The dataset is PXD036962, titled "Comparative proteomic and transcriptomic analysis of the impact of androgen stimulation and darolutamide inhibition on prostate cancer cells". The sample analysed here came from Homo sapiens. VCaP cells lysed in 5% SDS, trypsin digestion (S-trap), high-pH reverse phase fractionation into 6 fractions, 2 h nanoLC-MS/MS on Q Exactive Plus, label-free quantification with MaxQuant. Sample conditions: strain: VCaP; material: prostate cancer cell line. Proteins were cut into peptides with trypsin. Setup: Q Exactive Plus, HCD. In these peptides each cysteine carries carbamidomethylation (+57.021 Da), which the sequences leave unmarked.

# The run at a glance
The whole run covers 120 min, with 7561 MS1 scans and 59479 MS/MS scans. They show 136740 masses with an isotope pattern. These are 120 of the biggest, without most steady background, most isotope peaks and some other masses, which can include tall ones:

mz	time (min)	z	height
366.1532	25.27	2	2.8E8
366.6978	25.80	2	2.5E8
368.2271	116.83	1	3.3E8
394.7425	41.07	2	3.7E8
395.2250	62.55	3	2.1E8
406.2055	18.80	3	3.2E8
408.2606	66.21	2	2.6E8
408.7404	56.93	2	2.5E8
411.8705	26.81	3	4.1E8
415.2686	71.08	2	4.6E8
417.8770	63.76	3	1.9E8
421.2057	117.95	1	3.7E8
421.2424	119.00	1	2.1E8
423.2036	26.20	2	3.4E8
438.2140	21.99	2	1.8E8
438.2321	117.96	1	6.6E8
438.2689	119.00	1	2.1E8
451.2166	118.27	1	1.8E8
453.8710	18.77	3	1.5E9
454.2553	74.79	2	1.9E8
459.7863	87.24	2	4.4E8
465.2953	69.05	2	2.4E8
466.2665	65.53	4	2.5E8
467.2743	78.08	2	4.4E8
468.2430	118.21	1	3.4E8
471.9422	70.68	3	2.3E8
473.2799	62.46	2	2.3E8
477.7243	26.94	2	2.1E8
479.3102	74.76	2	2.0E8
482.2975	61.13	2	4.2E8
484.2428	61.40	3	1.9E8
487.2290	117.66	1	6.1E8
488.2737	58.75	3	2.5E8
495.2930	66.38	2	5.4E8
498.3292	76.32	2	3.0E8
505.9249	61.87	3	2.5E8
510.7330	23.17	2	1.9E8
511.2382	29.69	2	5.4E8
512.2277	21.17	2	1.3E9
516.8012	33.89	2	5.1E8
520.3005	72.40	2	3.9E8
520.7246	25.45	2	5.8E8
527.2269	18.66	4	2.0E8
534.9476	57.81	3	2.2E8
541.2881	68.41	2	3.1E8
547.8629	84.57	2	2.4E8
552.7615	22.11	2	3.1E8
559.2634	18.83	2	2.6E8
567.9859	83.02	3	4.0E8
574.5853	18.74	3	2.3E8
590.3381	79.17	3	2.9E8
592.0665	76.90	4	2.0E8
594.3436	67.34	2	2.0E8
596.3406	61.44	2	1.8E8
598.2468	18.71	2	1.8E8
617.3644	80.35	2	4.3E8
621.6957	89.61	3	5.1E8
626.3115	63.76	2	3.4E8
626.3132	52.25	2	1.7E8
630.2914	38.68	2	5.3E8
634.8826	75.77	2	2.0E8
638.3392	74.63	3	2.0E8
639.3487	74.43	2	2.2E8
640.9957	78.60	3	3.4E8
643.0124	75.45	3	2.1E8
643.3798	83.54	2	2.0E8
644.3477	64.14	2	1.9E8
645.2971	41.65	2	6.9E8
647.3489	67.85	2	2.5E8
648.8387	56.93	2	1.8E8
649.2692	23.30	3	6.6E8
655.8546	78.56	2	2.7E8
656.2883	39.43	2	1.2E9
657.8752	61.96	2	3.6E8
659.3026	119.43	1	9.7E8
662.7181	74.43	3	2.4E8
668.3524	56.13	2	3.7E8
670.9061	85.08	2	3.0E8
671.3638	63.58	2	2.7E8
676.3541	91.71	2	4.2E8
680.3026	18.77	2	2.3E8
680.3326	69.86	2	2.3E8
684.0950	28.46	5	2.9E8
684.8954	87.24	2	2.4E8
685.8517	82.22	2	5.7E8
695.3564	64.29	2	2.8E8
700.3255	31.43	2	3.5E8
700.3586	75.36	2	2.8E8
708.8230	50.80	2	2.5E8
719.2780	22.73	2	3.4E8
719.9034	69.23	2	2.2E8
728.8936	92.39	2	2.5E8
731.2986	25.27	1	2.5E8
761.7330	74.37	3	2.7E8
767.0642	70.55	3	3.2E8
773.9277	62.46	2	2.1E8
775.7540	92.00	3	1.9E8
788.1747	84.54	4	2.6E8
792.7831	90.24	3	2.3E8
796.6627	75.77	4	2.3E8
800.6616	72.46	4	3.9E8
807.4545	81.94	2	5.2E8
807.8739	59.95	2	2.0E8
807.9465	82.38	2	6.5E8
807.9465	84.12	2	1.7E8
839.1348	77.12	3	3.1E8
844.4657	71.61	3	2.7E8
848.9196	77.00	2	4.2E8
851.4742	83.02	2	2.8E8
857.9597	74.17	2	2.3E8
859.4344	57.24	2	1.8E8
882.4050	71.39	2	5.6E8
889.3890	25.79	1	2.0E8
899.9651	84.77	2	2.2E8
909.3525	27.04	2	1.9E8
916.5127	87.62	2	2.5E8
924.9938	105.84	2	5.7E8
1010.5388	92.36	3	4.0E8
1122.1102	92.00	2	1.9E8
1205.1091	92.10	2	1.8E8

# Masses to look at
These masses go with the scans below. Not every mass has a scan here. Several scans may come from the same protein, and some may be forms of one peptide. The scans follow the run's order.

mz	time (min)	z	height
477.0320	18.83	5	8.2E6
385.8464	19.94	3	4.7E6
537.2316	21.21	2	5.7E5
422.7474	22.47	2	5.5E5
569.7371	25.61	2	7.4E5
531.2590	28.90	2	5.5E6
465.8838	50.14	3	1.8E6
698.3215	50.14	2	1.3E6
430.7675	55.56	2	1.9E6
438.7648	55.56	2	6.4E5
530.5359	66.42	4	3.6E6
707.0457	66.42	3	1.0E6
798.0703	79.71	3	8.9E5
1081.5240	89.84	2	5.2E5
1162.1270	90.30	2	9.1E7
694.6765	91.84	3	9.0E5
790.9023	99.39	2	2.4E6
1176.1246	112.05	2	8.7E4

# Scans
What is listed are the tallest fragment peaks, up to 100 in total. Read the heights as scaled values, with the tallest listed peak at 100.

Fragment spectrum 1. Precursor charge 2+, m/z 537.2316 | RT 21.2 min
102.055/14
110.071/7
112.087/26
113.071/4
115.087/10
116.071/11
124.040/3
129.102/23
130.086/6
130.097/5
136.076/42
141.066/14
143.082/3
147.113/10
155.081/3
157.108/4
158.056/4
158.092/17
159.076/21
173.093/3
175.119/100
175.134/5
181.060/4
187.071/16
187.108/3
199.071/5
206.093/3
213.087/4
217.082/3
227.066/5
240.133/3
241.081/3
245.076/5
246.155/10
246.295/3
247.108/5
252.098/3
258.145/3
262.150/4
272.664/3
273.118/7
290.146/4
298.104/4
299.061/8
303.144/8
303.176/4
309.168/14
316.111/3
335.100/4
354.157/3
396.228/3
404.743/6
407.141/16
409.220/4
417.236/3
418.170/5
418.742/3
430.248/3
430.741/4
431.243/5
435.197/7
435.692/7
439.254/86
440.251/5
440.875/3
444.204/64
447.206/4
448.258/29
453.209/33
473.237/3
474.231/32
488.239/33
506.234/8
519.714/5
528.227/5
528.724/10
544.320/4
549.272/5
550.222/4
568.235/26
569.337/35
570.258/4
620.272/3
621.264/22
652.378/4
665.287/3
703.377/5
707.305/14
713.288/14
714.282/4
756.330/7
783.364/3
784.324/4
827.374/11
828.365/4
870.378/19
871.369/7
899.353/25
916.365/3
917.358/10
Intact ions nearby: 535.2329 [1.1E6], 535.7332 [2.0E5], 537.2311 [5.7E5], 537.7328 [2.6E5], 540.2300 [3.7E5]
Fragment matches: immonium E at 102.055, immonium R-NH3 at 112.087, immonium Y at 136.076, y1-H2O at 157.108, y1-NH3 at 158.092, a2 at 159.076, y1 at 175.119, b2 at 187.071, y2-NH3 at 273.118, y2 at 290.146, y5-NH3++ at 354.157, y3-H2O at 435.197, y6-NH3++ at 435.692, y6++ at 444.204, y3 at 453.209, b4 at 506.234, p-H2O++ at 528.227, p-NH3++ at 528.724, y4-H2O at 550.222, y4 at 568.235, b5 at 621.264, y5-NH3 at 707.305, a6 at 756.330, b6 at 784.324, y6-NH3 at 870.378, b7 at 899.353
Proposed peptide: GEYRDYDR
Posterior probability: 0.90
Protein: Serrate RNA effector molecule homolog (SRRT, Q9BXP5)

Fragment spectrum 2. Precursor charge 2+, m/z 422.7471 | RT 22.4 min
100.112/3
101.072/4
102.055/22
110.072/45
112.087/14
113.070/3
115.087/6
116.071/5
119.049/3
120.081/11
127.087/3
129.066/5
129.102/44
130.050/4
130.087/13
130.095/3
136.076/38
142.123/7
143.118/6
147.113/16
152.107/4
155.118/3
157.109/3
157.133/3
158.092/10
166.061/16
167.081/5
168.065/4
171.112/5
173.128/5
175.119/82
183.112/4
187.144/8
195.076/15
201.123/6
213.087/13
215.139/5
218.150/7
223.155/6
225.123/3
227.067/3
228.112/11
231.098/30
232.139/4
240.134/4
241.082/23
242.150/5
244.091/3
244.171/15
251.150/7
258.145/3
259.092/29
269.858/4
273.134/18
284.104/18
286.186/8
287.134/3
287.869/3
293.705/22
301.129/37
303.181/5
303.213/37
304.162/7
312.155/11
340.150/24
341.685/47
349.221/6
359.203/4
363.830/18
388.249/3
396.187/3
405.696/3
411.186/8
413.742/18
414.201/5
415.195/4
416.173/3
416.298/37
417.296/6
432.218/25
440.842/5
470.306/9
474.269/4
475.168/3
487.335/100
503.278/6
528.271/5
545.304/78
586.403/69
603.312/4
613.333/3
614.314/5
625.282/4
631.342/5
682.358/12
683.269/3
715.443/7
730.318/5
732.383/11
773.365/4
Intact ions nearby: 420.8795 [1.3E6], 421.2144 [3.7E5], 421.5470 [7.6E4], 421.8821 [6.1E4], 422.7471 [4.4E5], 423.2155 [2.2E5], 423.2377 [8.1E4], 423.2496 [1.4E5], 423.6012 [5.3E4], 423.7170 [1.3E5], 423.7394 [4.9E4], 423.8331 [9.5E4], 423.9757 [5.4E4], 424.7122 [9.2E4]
Fragment matches: a1 at 102.055, immonium R-NH3 at 112.087, internal VA-CO at 143.118, y1-H2O at 157.109, y1-NH3 at 158.092, internal VA at 171.112, y1 at 175.119, a2 at 231.098, b2-H2O at 241.082, y4++ at 244.171, b2 at 259.092, y2-NH3 at 286.186, y5++ at 293.705, y2 at 303.213, b3-H2O at 340.150, y6-H2O++ at 349.221, b4-H2O at 411.186, p-H2O++ at 413.742, y3 at 416.298, y4-NH3 at 470.306, y4 at 487.335, y5 at 586.403, y6 at 715.443
Proposed peptide: EEVAIKR
Posterior probability: 0.99
Protein: Histidine--tRNA ligase, mitochondrial (HARS2, P49590)

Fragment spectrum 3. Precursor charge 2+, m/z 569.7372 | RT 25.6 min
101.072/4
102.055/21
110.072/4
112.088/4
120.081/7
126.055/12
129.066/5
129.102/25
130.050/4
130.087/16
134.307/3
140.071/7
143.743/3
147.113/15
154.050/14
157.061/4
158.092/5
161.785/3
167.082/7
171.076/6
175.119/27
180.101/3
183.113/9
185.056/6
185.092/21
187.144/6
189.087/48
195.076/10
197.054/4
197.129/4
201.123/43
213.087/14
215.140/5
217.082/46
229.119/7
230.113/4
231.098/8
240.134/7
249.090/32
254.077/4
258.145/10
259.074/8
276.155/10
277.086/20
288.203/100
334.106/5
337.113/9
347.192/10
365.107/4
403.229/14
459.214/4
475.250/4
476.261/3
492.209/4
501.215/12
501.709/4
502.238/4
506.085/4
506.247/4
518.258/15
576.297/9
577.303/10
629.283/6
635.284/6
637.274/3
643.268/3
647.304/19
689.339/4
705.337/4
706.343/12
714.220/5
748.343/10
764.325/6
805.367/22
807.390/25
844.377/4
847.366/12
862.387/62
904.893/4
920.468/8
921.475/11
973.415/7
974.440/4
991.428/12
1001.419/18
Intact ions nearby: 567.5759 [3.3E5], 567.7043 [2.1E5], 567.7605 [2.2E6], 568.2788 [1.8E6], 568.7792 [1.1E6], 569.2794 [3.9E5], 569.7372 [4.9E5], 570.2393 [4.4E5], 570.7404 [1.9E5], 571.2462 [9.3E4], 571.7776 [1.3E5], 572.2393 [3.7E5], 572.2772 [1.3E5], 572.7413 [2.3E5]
Fragment matches: immonium E at 102.055, immonium R-NH3 at 112.088, y1-NH3 at 158.092, y1 at 175.119, b2-CH4SO at 213.087, a2 at 249.090, b2-H2O at 259.074, b2 at 277.086, y2 at 288.203, b3 at 334.106, y3 at 403.229, y4 at 518.258, y5-H2O at 629.283, y5 at 647.304, y6 at 748.343, y7 at 805.367, y8-H2O at 844.377, y8 at 862.387, y9-H2O at 973.415, y9 at 991.428
Proposed peptide: M(ox)EGGTEN(deam)DLR
Posterior probability: 0.99
Protein: Serrate RNA effector molecule homolog (SRRT, Q9BXP5)

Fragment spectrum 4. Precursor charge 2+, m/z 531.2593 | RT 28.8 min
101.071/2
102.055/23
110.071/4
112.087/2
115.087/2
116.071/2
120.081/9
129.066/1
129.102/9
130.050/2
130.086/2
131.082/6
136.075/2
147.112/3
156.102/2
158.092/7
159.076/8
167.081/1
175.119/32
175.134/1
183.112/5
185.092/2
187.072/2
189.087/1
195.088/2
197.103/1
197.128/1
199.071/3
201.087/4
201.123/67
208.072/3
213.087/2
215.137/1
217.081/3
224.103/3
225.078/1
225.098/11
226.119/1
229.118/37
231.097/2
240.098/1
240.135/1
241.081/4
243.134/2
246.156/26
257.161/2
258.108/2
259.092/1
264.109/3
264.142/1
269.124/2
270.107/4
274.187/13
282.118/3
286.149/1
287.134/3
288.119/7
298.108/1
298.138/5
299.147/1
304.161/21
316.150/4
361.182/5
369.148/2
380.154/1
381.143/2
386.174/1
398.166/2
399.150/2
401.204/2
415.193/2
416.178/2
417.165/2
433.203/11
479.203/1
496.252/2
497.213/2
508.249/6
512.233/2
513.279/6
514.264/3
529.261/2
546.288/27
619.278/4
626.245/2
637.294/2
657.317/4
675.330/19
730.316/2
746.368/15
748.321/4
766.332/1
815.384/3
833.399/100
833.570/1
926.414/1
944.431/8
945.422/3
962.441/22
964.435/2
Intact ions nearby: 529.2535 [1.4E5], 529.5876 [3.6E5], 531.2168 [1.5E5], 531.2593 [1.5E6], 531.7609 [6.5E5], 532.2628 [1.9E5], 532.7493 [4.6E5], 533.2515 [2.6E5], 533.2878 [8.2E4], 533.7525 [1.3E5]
Fragment matches: immonium E at 102.055, immonium R-NH3 at 112.087, internal SA-CO at 131.082, y1-NH3 at 158.092, internal SA at 159.076, y1 at 175.119, internal ES-CO at 189.087, internal ES-H2O at 199.071, internal AE at 201.087, a2 at 201.123, internal EI-CO at 215.137, internal ES at 217.081, b2 at 229.118, internal EE-CO at 231.097, internal EE-H2O at 241.081, internal EI at 243.134, internal EE at 259.092, internal ESA-H2O at 270.107, y2-H2O at 286.149, y2-NH3 at 287.134, internal ESA at 288.119, b3-H2O at 298.138, y2 at 304.161, b3 at 316.150, internal SAEI at 401.204, y3-H2O at 415.193, y3-NH3 at 416.178, y3 at 433.203, y4-NH3 at 529.261, y4 at 546.288, y5-H2O at 657.317, y5 at 675.330, y6 at 746.368, y7-H2O at 815.384, y7 at 833.399, y8-H2O at 944.431, y8-NH3 at 945.422, y8 at 962.441
Proposed peptide: VESAEIEER
Posterior probability: 0.99
Protein: GA-binding protein subunit beta-1 (GABPB1, Q06547)

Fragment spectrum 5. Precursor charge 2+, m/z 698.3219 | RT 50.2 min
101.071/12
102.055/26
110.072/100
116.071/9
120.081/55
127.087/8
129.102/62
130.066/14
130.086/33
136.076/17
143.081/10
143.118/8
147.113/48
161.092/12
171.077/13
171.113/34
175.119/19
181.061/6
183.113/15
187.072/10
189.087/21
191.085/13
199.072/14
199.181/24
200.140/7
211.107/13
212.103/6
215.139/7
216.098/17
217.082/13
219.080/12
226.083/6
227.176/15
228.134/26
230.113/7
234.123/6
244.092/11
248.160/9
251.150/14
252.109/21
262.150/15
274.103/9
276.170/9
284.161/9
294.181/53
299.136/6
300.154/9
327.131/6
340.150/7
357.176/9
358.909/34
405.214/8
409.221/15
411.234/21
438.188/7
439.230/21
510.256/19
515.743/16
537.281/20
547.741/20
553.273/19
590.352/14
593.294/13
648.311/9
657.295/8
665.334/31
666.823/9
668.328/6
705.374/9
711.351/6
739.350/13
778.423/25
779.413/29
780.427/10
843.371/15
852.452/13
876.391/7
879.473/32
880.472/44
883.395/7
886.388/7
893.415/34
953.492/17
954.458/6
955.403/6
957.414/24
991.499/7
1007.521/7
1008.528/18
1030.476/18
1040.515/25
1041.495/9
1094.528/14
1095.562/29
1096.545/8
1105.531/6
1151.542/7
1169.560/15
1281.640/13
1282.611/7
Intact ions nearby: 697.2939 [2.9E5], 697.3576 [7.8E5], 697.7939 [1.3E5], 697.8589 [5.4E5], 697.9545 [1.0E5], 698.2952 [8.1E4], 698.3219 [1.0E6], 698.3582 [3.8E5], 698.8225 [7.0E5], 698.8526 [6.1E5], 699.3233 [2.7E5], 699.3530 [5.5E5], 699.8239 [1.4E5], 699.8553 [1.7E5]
Fragment matches: immonium E at 102.055, immonium H at 110.072, immonium F at 120.081, y1-H2O at 129.102, y1-NH3 at 130.086, y1 at 147.113, a2 at 161.092, b2-H2O at 171.077, b2 at 189.087, y2-H2O at 276.170, b3-H2O at 284.161, y2 at 294.181, y3-H2O at 405.214, a4 at 411.234, internal HNW at 438.188, b4 at 439.230, y4 at 510.256, y8-CH4SO++ at 515.743, y8++ at 547.741, b5 at 553.273, y5-CH4SO at 593.294, y5 at 657.295, b6 at 739.350, y6 at 843.371, b7 at 886.388, y7-CH4SO at 893.415, b8-H2O at 955.403, y7 at 957.414, y8-CH4SO at 1030.476
Proposed peptide: STLHNWM(ox)SEFK
Posterior probability: 0.99
Protein: SWI/SNF-related matrix-associated actin-dependent regulator of chromatin subfamily A member 5 (SMARCA5, O60264)
Probably co-isolated: LGESQTLQQFSR [z=2] - b2 at 171.113, y1 at 175.119, y2 at 262.150, b3 at 300.154, y3 at 409.221, y4 at 537.281, y5 at 665.334, y6 at 778.423, y7 at 879.473, y8 at 1007.521

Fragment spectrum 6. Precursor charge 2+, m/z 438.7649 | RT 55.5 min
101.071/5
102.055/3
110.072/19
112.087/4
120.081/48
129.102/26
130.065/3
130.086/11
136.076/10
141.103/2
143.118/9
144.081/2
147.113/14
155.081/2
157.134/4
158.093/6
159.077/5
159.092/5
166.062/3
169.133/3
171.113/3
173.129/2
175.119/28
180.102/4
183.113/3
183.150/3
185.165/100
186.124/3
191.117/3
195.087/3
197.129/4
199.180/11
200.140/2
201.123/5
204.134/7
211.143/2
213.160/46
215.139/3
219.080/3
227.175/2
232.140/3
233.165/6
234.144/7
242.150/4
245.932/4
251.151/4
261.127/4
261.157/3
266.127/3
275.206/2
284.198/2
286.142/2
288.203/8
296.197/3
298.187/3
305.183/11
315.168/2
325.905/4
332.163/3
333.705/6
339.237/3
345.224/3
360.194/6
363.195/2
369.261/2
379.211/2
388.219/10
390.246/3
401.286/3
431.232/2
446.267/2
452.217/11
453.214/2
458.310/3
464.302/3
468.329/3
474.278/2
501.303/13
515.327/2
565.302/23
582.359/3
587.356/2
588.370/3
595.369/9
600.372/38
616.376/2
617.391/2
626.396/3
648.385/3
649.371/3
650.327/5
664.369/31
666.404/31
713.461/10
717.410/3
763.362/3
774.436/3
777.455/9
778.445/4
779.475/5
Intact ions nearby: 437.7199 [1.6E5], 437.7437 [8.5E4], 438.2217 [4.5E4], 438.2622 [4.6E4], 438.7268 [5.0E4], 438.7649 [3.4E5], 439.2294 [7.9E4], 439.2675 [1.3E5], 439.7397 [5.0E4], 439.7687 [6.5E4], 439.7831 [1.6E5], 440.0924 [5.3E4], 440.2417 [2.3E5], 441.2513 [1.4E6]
Fragment matches: y1-H2O at 129.102, y1-NH3 at 130.086, y1 at 147.113, a2 at 185.165, b2 at 213.160, y2 at 234.144, y3 at 305.183, internal LM(ox)A at 332.163, internal VLM(ox) at 360.194, y4-CH4SO at 388.219, internal VLM(ox)A at 431.232, y4 at 452.217, y5-CH4SO at 501.303, y5 at 565.302, y6-CH4SO at 600.372, y6 at 664.369, y7-CH4SO at 713.461, y7 at 777.455
Proposed peptide: VLVLM(ox)ASK
Posterior probability: 0.99
Protein: Serine/threonine-protein phosphatase 4 regulatory subunit 3A (PPP4R3A, Q6IN85)

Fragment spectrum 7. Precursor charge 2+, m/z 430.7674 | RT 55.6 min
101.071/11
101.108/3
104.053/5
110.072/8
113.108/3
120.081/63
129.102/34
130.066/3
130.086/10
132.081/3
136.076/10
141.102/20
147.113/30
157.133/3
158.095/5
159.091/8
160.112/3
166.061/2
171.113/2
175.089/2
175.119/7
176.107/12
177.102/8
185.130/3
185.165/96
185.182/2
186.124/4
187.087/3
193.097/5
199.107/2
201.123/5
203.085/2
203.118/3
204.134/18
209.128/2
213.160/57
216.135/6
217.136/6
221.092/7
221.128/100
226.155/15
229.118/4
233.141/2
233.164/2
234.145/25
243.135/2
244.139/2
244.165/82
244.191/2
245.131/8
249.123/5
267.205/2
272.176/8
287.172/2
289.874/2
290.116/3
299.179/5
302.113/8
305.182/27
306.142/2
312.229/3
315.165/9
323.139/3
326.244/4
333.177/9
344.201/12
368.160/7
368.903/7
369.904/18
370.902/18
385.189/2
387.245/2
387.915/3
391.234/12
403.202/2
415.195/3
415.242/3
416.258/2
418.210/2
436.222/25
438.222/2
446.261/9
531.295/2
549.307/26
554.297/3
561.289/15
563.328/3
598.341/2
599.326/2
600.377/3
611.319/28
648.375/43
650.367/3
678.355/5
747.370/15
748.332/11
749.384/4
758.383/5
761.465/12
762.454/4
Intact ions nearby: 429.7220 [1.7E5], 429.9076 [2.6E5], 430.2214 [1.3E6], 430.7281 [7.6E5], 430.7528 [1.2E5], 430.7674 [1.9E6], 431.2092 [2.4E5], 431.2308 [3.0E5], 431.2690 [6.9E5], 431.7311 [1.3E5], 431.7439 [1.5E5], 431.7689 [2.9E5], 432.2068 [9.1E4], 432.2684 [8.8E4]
Against scan 6, this peptide measures about 16.00 Da lighter. The peaks in common include scan 6's b2, y1, y2 and y3. Moved by the same mass: scan 6's y4 to 436.222, y5 to 549.307, y6 to 648.375, y7 to 761.465.
Fragment matches: immonium K at 101.108, immonium M at 104.053, y1-H2O at 129.102, y1-NH3 at 130.086, y1 at 147.113, a2 at 185.165, b2 at 213.160, y2-H2O at 216.135, y2 at 234.145, y3-H2O at 287.172, internal MAS at 290.116, y3 at 305.182, b3 at 312.229, internal LVL at 326.244, internal VLM at 344.201, internal LMAS at 403.202, y4-H2O at 418.210, y4 at 436.222, y5-H2O at 531.295, y5 at 549.307, y6 at 648.375, y7 at 761.465
Proposed peptide: VLVLMASK
Posterior probability: 0.99
Protein: Serine/threonine-protein phosphatase 4 regulatory subunit 3A (PPP4R3A, Q6IN85)
Probably co-isolated: TFGYFPK [z=2] - y2 at 244.165, b2 at 249.123, y3 at 391.234, y4 at 554.297, y5 at 611.319, y6 at 758.383

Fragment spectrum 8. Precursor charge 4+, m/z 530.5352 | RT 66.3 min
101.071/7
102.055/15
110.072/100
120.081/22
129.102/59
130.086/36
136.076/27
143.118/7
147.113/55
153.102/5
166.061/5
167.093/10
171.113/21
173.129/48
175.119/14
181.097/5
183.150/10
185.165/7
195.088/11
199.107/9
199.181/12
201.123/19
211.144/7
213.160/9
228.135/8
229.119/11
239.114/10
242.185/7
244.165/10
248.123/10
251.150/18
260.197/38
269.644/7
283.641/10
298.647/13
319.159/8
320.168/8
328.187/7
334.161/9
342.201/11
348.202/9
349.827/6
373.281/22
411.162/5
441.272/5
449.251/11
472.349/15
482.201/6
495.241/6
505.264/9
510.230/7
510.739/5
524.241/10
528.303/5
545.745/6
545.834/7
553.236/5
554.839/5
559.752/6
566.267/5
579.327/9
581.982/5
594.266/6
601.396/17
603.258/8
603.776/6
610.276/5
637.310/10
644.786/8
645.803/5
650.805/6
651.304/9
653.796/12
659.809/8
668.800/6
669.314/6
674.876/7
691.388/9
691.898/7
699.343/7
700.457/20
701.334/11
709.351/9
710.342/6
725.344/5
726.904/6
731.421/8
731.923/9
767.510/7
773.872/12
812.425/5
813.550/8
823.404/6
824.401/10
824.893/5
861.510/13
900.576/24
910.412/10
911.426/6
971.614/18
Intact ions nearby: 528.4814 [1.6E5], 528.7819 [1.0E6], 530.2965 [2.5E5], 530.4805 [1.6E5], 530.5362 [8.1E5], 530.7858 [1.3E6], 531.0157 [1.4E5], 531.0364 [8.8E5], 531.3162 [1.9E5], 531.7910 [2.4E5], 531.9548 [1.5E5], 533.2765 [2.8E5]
Fragment matches: immonium E at 102.055, immonium H at 110.072, y1-H2O at 129.102, y1-NH3 at 130.086, y1 at 147.113, internal GH-CO at 167.093, a2 at 171.113, internal SI-CO at 173.129, b2-H2O at 181.097, internal PL-CO at 183.150, internal IV-CO at 185.165, internal GH at 195.088, b2 at 199.107, internal SI at 201.123, internal PL at 211.144, internal IV at 213.160, internal VE at 229.119, y2-H2O at 242.185, internal LH at 251.150, y2 at 260.197, b5++ at 298.647, internal VEV at 328.187, b6++ at 334.161, internal IVE at 342.201, internal PLH at 348.202, y3 at 373.281, internal SEGH at 411.162, internal IVEV at 441.272, b4 at 449.251, y4 at 472.349, internal PLHM(ox) at 495.241, y10-H2O++ at 545.834, y10++ at 554.839, y5 at 601.396, b12++ at 610.276, internal PLHM(ox)AA at 637.310, b13-H2O++ at 644.786, b13++ at 653.796, y13++ at 691.388, y6 at 700.457, b14-H2O++ at 701.334, b14++ at 710.342, y14++ at 726.904, y7 at 813.550, b16++ at 824.401, y8 at 900.576, y9 at 971.614
Proposed peptide: TPLHM(ox)AASEGHASIVEVLLK
Posterior probability: 0.99
Protein: GA-binding protein subunit beta-1 (GABPB1, Q06547)

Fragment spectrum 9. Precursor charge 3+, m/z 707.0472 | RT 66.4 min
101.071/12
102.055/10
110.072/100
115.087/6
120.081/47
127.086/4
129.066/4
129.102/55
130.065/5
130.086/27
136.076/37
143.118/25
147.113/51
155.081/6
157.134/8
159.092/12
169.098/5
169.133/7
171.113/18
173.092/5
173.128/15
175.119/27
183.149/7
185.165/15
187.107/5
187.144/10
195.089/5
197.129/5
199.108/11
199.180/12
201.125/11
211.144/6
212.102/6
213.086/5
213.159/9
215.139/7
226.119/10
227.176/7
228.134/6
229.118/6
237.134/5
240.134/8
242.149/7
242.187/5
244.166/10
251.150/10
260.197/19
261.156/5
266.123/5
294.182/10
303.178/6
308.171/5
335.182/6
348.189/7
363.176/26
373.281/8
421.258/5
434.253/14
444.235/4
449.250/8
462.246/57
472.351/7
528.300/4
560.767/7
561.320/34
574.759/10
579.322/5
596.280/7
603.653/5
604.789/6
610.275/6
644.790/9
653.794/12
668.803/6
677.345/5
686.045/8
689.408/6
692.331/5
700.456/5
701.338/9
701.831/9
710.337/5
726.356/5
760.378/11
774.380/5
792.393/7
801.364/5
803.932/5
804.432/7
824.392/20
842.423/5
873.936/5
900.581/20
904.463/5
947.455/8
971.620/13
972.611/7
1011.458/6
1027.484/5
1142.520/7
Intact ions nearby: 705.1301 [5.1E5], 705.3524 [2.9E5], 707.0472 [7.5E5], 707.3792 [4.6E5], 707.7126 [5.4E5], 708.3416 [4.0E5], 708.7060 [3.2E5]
The same neutral mass as scan 8, at another charge and at about the same time. The peaks in common include scan 8's b16++, y1, y2, y3, y4, y6, y8 and y9.
Fragment matches: immonium E at 102.055, immonium H at 110.072, y1-H2O at 129.102, y1-NH3 at 130.086, y1 at 147.113, a2 at 171.113, y3++ at 187.144, b2 at 199.108, y2-H2O at 242.187, y2 at 260.197, internal GHA at 266.123, b3-H2O at 294.182, y3 at 373.281, a4 at 421.258, b4 at 449.250, y4 at 472.351, b11++ at 574.759, b5 at 596.280, b12++ at 610.275, b13-H2O++ at 644.790, b13++ at 653.794, y6 at 700.456, b14-H2O++ at 701.338, b14++ at 710.337, b16++ at 824.392, b17++ at 873.936, y8 at 900.581, y17++ at 904.463, b10-CH4SO at 947.455, y9 at 971.620, b10 at 1011.458
Proposed peptide: TPLHM(ox)AASEGHASIVEVLLK
Posterior probability: 0.99
Protein: GA-binding protein subunit beta-1 (GABPB1, Q06547)

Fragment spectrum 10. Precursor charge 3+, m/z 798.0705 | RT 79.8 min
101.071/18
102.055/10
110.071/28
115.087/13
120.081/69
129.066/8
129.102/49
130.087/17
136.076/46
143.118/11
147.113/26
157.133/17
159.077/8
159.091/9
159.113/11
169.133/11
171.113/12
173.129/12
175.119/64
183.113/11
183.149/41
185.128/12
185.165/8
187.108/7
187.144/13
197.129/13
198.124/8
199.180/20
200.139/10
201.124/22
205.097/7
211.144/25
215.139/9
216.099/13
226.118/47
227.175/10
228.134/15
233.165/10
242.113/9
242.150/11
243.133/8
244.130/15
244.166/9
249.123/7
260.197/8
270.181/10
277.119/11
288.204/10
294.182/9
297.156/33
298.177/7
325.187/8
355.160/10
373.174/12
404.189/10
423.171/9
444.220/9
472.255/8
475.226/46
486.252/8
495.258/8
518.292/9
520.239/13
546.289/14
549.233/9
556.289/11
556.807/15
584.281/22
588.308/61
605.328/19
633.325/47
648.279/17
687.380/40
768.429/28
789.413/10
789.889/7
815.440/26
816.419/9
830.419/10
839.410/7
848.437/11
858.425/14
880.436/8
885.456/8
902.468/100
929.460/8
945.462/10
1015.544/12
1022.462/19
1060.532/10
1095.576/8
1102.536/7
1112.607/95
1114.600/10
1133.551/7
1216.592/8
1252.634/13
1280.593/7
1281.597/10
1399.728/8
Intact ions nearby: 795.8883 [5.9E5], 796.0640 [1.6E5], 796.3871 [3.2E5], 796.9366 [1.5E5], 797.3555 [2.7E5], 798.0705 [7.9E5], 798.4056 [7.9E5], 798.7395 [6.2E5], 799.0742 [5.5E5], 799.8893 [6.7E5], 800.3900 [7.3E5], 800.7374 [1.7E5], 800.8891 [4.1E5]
Fragment matches: immonium Q at 101.071, immonium E at 102.055, immonium F at 120.081, internal IA-CO at 157.133, internal LS-CO at 173.129, y1 at 175.119, internal LS-H2O at 183.113, internal IP-CO at 183.149, internal IA at 185.128, internal QV-CO at 200.139, internal LS at 201.124, internal FG at 205.097, internal IP at 211.144, internal SQ at 216.099, b2-H2O at 226.118, internal QV at 228.134, b2 at 244.130, internal EF-CO at 249.123, internal EF at 277.119, internal PQA at 297.156, internal PLS at 298.177, b3-H2O at 355.160, b3 at 373.174, y3 at 404.189, internal AFGM(ox) at 423.171, y4 at 475.226, b4 at 520.239, y10++ at 556.807, y5 at 588.308, a5 at 605.328, b5 at 633.325, internal PQAFGM(ox) at 648.279, y6 at 687.380, y7 at 815.440, b7 at 858.425, y16++ at 880.436, y8-NH3 at 885.456, y8 at 902.468, b8 at 929.460, y9 at 1015.544, y10-NH3 at 1095.576, y10 at 1112.607, b10 at 1133.551, b11-CH4SO at 1216.592, b11 at 1280.593, b11 13C at 1281.597, y13-CH4SO at 1399.728
Proposed peptide: DKEFIPQAFGM(ox)PLSQVIANDR
Posterior probability: 0.99
Protein: Rho GTPase-activating protein 6 (ARHGAP6, O43182)

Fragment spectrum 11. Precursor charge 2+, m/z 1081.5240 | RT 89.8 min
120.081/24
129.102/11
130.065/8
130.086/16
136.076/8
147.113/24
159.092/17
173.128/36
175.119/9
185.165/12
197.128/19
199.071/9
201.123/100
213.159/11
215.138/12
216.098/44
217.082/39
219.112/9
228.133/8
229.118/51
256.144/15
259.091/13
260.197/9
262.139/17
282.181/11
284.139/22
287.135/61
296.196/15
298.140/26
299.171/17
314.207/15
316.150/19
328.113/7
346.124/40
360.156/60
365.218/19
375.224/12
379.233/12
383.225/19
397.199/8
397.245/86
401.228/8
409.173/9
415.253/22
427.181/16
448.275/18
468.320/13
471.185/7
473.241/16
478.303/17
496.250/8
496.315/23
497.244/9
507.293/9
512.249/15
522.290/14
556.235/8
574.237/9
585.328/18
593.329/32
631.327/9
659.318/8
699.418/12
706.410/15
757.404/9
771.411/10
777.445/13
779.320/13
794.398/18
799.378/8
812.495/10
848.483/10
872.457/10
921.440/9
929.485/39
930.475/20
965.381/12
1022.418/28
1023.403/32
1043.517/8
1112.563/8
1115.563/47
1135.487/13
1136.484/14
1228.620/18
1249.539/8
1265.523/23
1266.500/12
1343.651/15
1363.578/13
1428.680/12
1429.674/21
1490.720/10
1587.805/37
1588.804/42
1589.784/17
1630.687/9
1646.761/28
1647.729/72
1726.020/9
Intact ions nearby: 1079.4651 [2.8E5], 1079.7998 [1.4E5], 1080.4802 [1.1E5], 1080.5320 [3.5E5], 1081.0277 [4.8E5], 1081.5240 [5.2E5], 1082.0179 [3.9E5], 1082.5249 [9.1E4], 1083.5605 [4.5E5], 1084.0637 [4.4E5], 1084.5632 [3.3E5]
Fragment matches: immonium F at 120.081, y1-H2O at 129.102, y1-NH3 at 130.086, y1 at 147.113, immonium W at 159.092, a2 at 201.123, b2 at 229.118, y2 at 260.197, b3-H2O at 298.140, b3 at 316.150, internal SEE-H2O at 328.113, internal SEE at 346.124, internal PFD at 360.156, b4-H2O at 427.181, y4 at 448.275, internal PFDI at 473.241, b5-H2O at 556.235, b5 at 574.237, y5 at 585.328, internal PFDIW at 659.318, y6 at 771.411, y13++ at 794.398, y7 at 872.457, y8 at 929.485, y9 at 1115.563, y11 at 1343.651, y12 at 1490.720, y13 at 1587.805, y13 13C at 1588.804
Proposed peptide: DLSEEPFDIWGTWHSTLK at M+1
Posterior probability: 0.90
Protein: Rho GTPase-activating protein 6 (ARHGAP6, O43182)

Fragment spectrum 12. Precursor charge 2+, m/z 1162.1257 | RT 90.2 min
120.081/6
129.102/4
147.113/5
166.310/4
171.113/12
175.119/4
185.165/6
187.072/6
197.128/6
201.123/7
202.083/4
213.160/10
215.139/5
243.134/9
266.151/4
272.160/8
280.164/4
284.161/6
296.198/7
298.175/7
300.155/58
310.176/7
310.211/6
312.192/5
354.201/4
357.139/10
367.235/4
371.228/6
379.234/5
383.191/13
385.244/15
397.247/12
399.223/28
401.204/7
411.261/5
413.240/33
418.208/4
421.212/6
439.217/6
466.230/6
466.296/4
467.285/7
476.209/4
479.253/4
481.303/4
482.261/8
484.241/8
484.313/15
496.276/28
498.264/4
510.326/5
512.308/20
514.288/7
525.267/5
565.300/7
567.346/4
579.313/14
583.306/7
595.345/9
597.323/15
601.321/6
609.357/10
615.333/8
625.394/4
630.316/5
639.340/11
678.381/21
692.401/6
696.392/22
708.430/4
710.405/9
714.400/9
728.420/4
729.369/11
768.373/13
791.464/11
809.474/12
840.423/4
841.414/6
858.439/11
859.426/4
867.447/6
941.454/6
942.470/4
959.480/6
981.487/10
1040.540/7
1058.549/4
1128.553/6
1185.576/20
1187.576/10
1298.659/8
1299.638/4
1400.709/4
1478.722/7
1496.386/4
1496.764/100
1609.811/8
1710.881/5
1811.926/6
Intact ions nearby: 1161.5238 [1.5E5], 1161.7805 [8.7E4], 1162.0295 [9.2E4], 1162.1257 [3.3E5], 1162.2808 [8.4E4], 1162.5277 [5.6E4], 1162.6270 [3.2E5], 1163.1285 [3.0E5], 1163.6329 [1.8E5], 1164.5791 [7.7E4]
Fragment matches: immonium F at 120.081, y1-H2O at 129.102, y1 at 147.113, b2 at 171.113, internal IV-CO at 185.165, internal GE at 187.072, internal TI-H2O at 197.128, internal VT at 201.123, internal IV at 213.160, internal TI at 215.139, internal EI at 243.134, a3 at 272.160, b3 at 300.155, y2 at 310.176, internal TIP at 312.192, a4 at 385.244, internal GEIV at 399.223, b4 at 413.240, internal GFNV at 418.208, y3-H2O at 421.212, y3 at 439.217, a5 at 484.313, b5 at 512.308, b6-H2O at 595.345, y5 at 639.340, b7-H2O at 696.392, b7 at 714.400, y6 at 768.373, b8-H2O at 809.474, y7 at 867.447, y8 at 981.487, y9 at 1128.553, y10 at 1185.576, y11 at 1298.659, y13 at 1496.764, y15 at 1710.881, y16 at 1811.926
Proposed peptide: LGEIVTTIPTIGFNVETVEYK
Posterior probability: 0.99
Protein: ADP-ribosylation factor 1 (ARF1, P84077) (or a close relative)

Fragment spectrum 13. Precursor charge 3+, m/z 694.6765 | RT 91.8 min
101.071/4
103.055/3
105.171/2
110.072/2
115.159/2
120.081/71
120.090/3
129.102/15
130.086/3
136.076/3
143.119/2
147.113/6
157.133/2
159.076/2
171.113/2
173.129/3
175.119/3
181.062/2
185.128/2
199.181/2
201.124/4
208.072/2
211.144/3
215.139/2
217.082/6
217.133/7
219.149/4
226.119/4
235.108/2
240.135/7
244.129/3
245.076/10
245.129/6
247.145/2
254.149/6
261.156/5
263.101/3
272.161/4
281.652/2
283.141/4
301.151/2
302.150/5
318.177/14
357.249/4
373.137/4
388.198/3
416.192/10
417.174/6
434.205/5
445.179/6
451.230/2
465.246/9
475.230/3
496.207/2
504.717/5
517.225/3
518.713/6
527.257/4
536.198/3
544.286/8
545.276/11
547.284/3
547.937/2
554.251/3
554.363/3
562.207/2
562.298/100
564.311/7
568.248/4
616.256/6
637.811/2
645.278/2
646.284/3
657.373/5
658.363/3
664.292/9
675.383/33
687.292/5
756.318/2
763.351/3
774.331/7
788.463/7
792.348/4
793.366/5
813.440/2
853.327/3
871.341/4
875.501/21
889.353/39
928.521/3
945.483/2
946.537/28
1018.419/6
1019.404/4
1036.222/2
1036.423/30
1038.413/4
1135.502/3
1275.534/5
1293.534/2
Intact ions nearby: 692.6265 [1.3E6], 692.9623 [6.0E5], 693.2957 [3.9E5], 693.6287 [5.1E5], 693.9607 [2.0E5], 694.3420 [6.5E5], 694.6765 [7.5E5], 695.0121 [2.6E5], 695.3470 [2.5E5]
Fragment matches: immonium Q at 101.071, immonium F at 120.081, y1-H2O at 129.102, y1-NH3 at 130.086, internal VA-CO at 143.119, y1 at 147.113, internal AS at 159.076, internal VA at 171.113, internal SL-CO at 173.129, internal SL at 201.124, internal LP at 211.144, a2 at 217.082, internal PF-CO at 217.133, internal FV-CO at 219.149, internal DF-CO at 235.108, y2-NH3 at 244.129, b2 at 245.076, internal PF at 245.129, internal FV at 247.145, internal ASL-H2O at 254.149, y2 at 261.156, internal DF at 263.101, internal ASL at 272.161, y5++ at 281.652, y3-NH3 at 301.151, internal PFG at 302.150, y3 at 318.177, b3 at 373.137, internal PFGN at 416.192, b8++ at 445.179, y4 at 465.246, b9++ at 518.713, y5-NH3 at 545.276, y5 at 562.298, b10++ at 568.248, b5 at 616.256, y6-NH3 at 658.363, y6 at 675.383, b6 at 687.292, b7-H2O at 756.318, b7 at 774.331, y7 at 788.463, b8-H2O at 871.341, y8 at 875.501, b8 at 889.353, y9-H2O at 928.521, y9 at 946.537, b9-H2O at 1018.419, b9-NH3 at 1019.404, b9 at 1036.423, b10 at 1135.502, b12-H2O at 1275.534
Proposed peptide: DEQKDASDFVASLLPFGNK at M+1
Posterior probability: 0.99
Protein: Rho GTPase-activating protein 6 (ARHGAP6, O43182)

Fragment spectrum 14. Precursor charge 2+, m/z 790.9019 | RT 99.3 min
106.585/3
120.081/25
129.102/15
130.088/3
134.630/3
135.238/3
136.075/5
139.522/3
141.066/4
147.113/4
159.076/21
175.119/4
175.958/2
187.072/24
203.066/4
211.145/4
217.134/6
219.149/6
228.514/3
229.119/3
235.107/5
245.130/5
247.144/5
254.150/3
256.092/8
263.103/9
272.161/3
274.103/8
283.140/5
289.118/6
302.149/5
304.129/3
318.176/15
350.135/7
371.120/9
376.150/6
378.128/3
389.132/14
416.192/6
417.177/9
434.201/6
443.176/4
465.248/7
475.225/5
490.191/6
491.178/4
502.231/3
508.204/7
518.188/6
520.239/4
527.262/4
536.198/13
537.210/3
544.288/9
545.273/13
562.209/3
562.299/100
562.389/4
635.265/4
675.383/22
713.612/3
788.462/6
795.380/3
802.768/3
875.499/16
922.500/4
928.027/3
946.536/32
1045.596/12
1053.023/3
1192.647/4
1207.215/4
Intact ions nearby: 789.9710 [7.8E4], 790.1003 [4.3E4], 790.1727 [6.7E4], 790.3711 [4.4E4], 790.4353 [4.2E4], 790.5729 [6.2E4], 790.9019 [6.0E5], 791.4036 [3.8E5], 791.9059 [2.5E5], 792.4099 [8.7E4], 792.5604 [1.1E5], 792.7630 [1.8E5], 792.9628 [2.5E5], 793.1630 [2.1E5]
Fragment matches: immonium F at 120.081, y1-H2O at 129.102, y1-NH3 at 130.088, y1 at 147.113, a2 at 159.076, b2 at 187.072, internal SD at 203.066, internal LP at 211.145, internal PF-CO at 217.134, internal FV-CO at 219.149, internal DF-CO at 235.107, internal PF at 245.130, internal FV at 247.144, internal ASL-H2O at 254.150, b3-H2O at 256.092, internal DF at 263.103, internal ASL at 272.161, b3 at 274.103, internal PFG at 302.149, y3 at 318.176, internal SDF at 350.135, b4-H2O at 371.120, b4 at 389.132, internal PFGN at 416.192, y4 at 465.248, a5 at 508.204, b5-H2O at 518.188, b5 at 536.198, y5-NH3 at 545.273, y5 at 562.299, b6 at 635.265, y6 at 675.383, y7 at 788.462, y8 at 875.499, y9 at 946.536, y10 at 1045.596
Proposed peptide: DASDFVASLLPFGNK
Posterior probability: 0.99
Protein: Rho GTPase-activating protein 6 (ARHGAP6, O43182)

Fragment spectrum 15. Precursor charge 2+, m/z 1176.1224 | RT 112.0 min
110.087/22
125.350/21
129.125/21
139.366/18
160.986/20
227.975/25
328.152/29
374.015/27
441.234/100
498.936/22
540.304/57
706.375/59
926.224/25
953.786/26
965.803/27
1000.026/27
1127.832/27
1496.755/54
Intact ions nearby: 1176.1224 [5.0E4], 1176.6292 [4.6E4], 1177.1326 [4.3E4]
Fragment matches: b3 at 328.152, b4 at 441.234, b5 at 540.304, y13 at 1496.755
Proposed peptide: (fo)-LGEIVTTIPTIGFNVETVEYK
Posterior probability: 0.40
Protein: ADP-ribosylation factor 1 (ARF1, P84077) (or a close relative), if the peptide is right

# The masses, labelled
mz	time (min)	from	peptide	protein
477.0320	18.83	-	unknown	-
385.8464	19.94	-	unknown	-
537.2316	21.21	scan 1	GEYRDYDR	SRRT
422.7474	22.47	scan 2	EEVAIKR	HARS2
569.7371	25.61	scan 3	M(ox)EGGTEN(deam)DLR	SRRT
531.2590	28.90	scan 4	VESAEIEER	GABPB1
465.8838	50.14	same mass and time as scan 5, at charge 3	STLHNWM(ox)SEFK	SMARCA5
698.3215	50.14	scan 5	STLHNWM(ox)SEFK	SMARCA5
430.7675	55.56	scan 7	VLVLMASK	PPP4R3A
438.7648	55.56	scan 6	VLVLM(ox)ASK	PPP4R3A
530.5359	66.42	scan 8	TPLHM(ox)AASEGHASIVEVLLK	GABPB1
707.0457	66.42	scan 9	TPLHM(ox)AASEGHASIVEVLLK	GABPB1
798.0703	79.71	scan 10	DKEFIPQAFGM(ox)PLSQVIANDR	ARHGAP6
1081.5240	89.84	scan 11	DLSEEPFDIWGTWHSTLK at M+1	ARHGAP6
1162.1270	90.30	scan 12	LGEIVTTIPTIGFNVETVEYK	ARF1 (or a close relative)
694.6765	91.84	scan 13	DEQKDASDFVASLLPFGNK at M+1	ARHGAP6
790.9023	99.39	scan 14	DASDFVASLLPFGNK	ARHGAP6
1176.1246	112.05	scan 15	(fo)-LGEIVTTIPTIGFNVETVEYK (only a guess)	ARF1 (or a close relative), if the peptide is right

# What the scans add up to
- Scans 1 and 3: 2 peptides of Serrate RNA effector molecule homolog (SRRT, Q9BXP5). These scans cover residues 53-60 and 257-266 of its 876 residues.
- Scans 4, 8 and 9: 2 peptides of GA-binding protein subunit beta-1 (GABPB1, Q06547). These scans cover residues 73-92 and 339-347 of its 395 residues.
- Scans 10, 11, 13 and 14: 4 peptides of Rho GTPase-activating protein 6 (ARHGAP6, O43182). These scans cover residues 272-292, 303-321 and 726-743 of its 974 residues.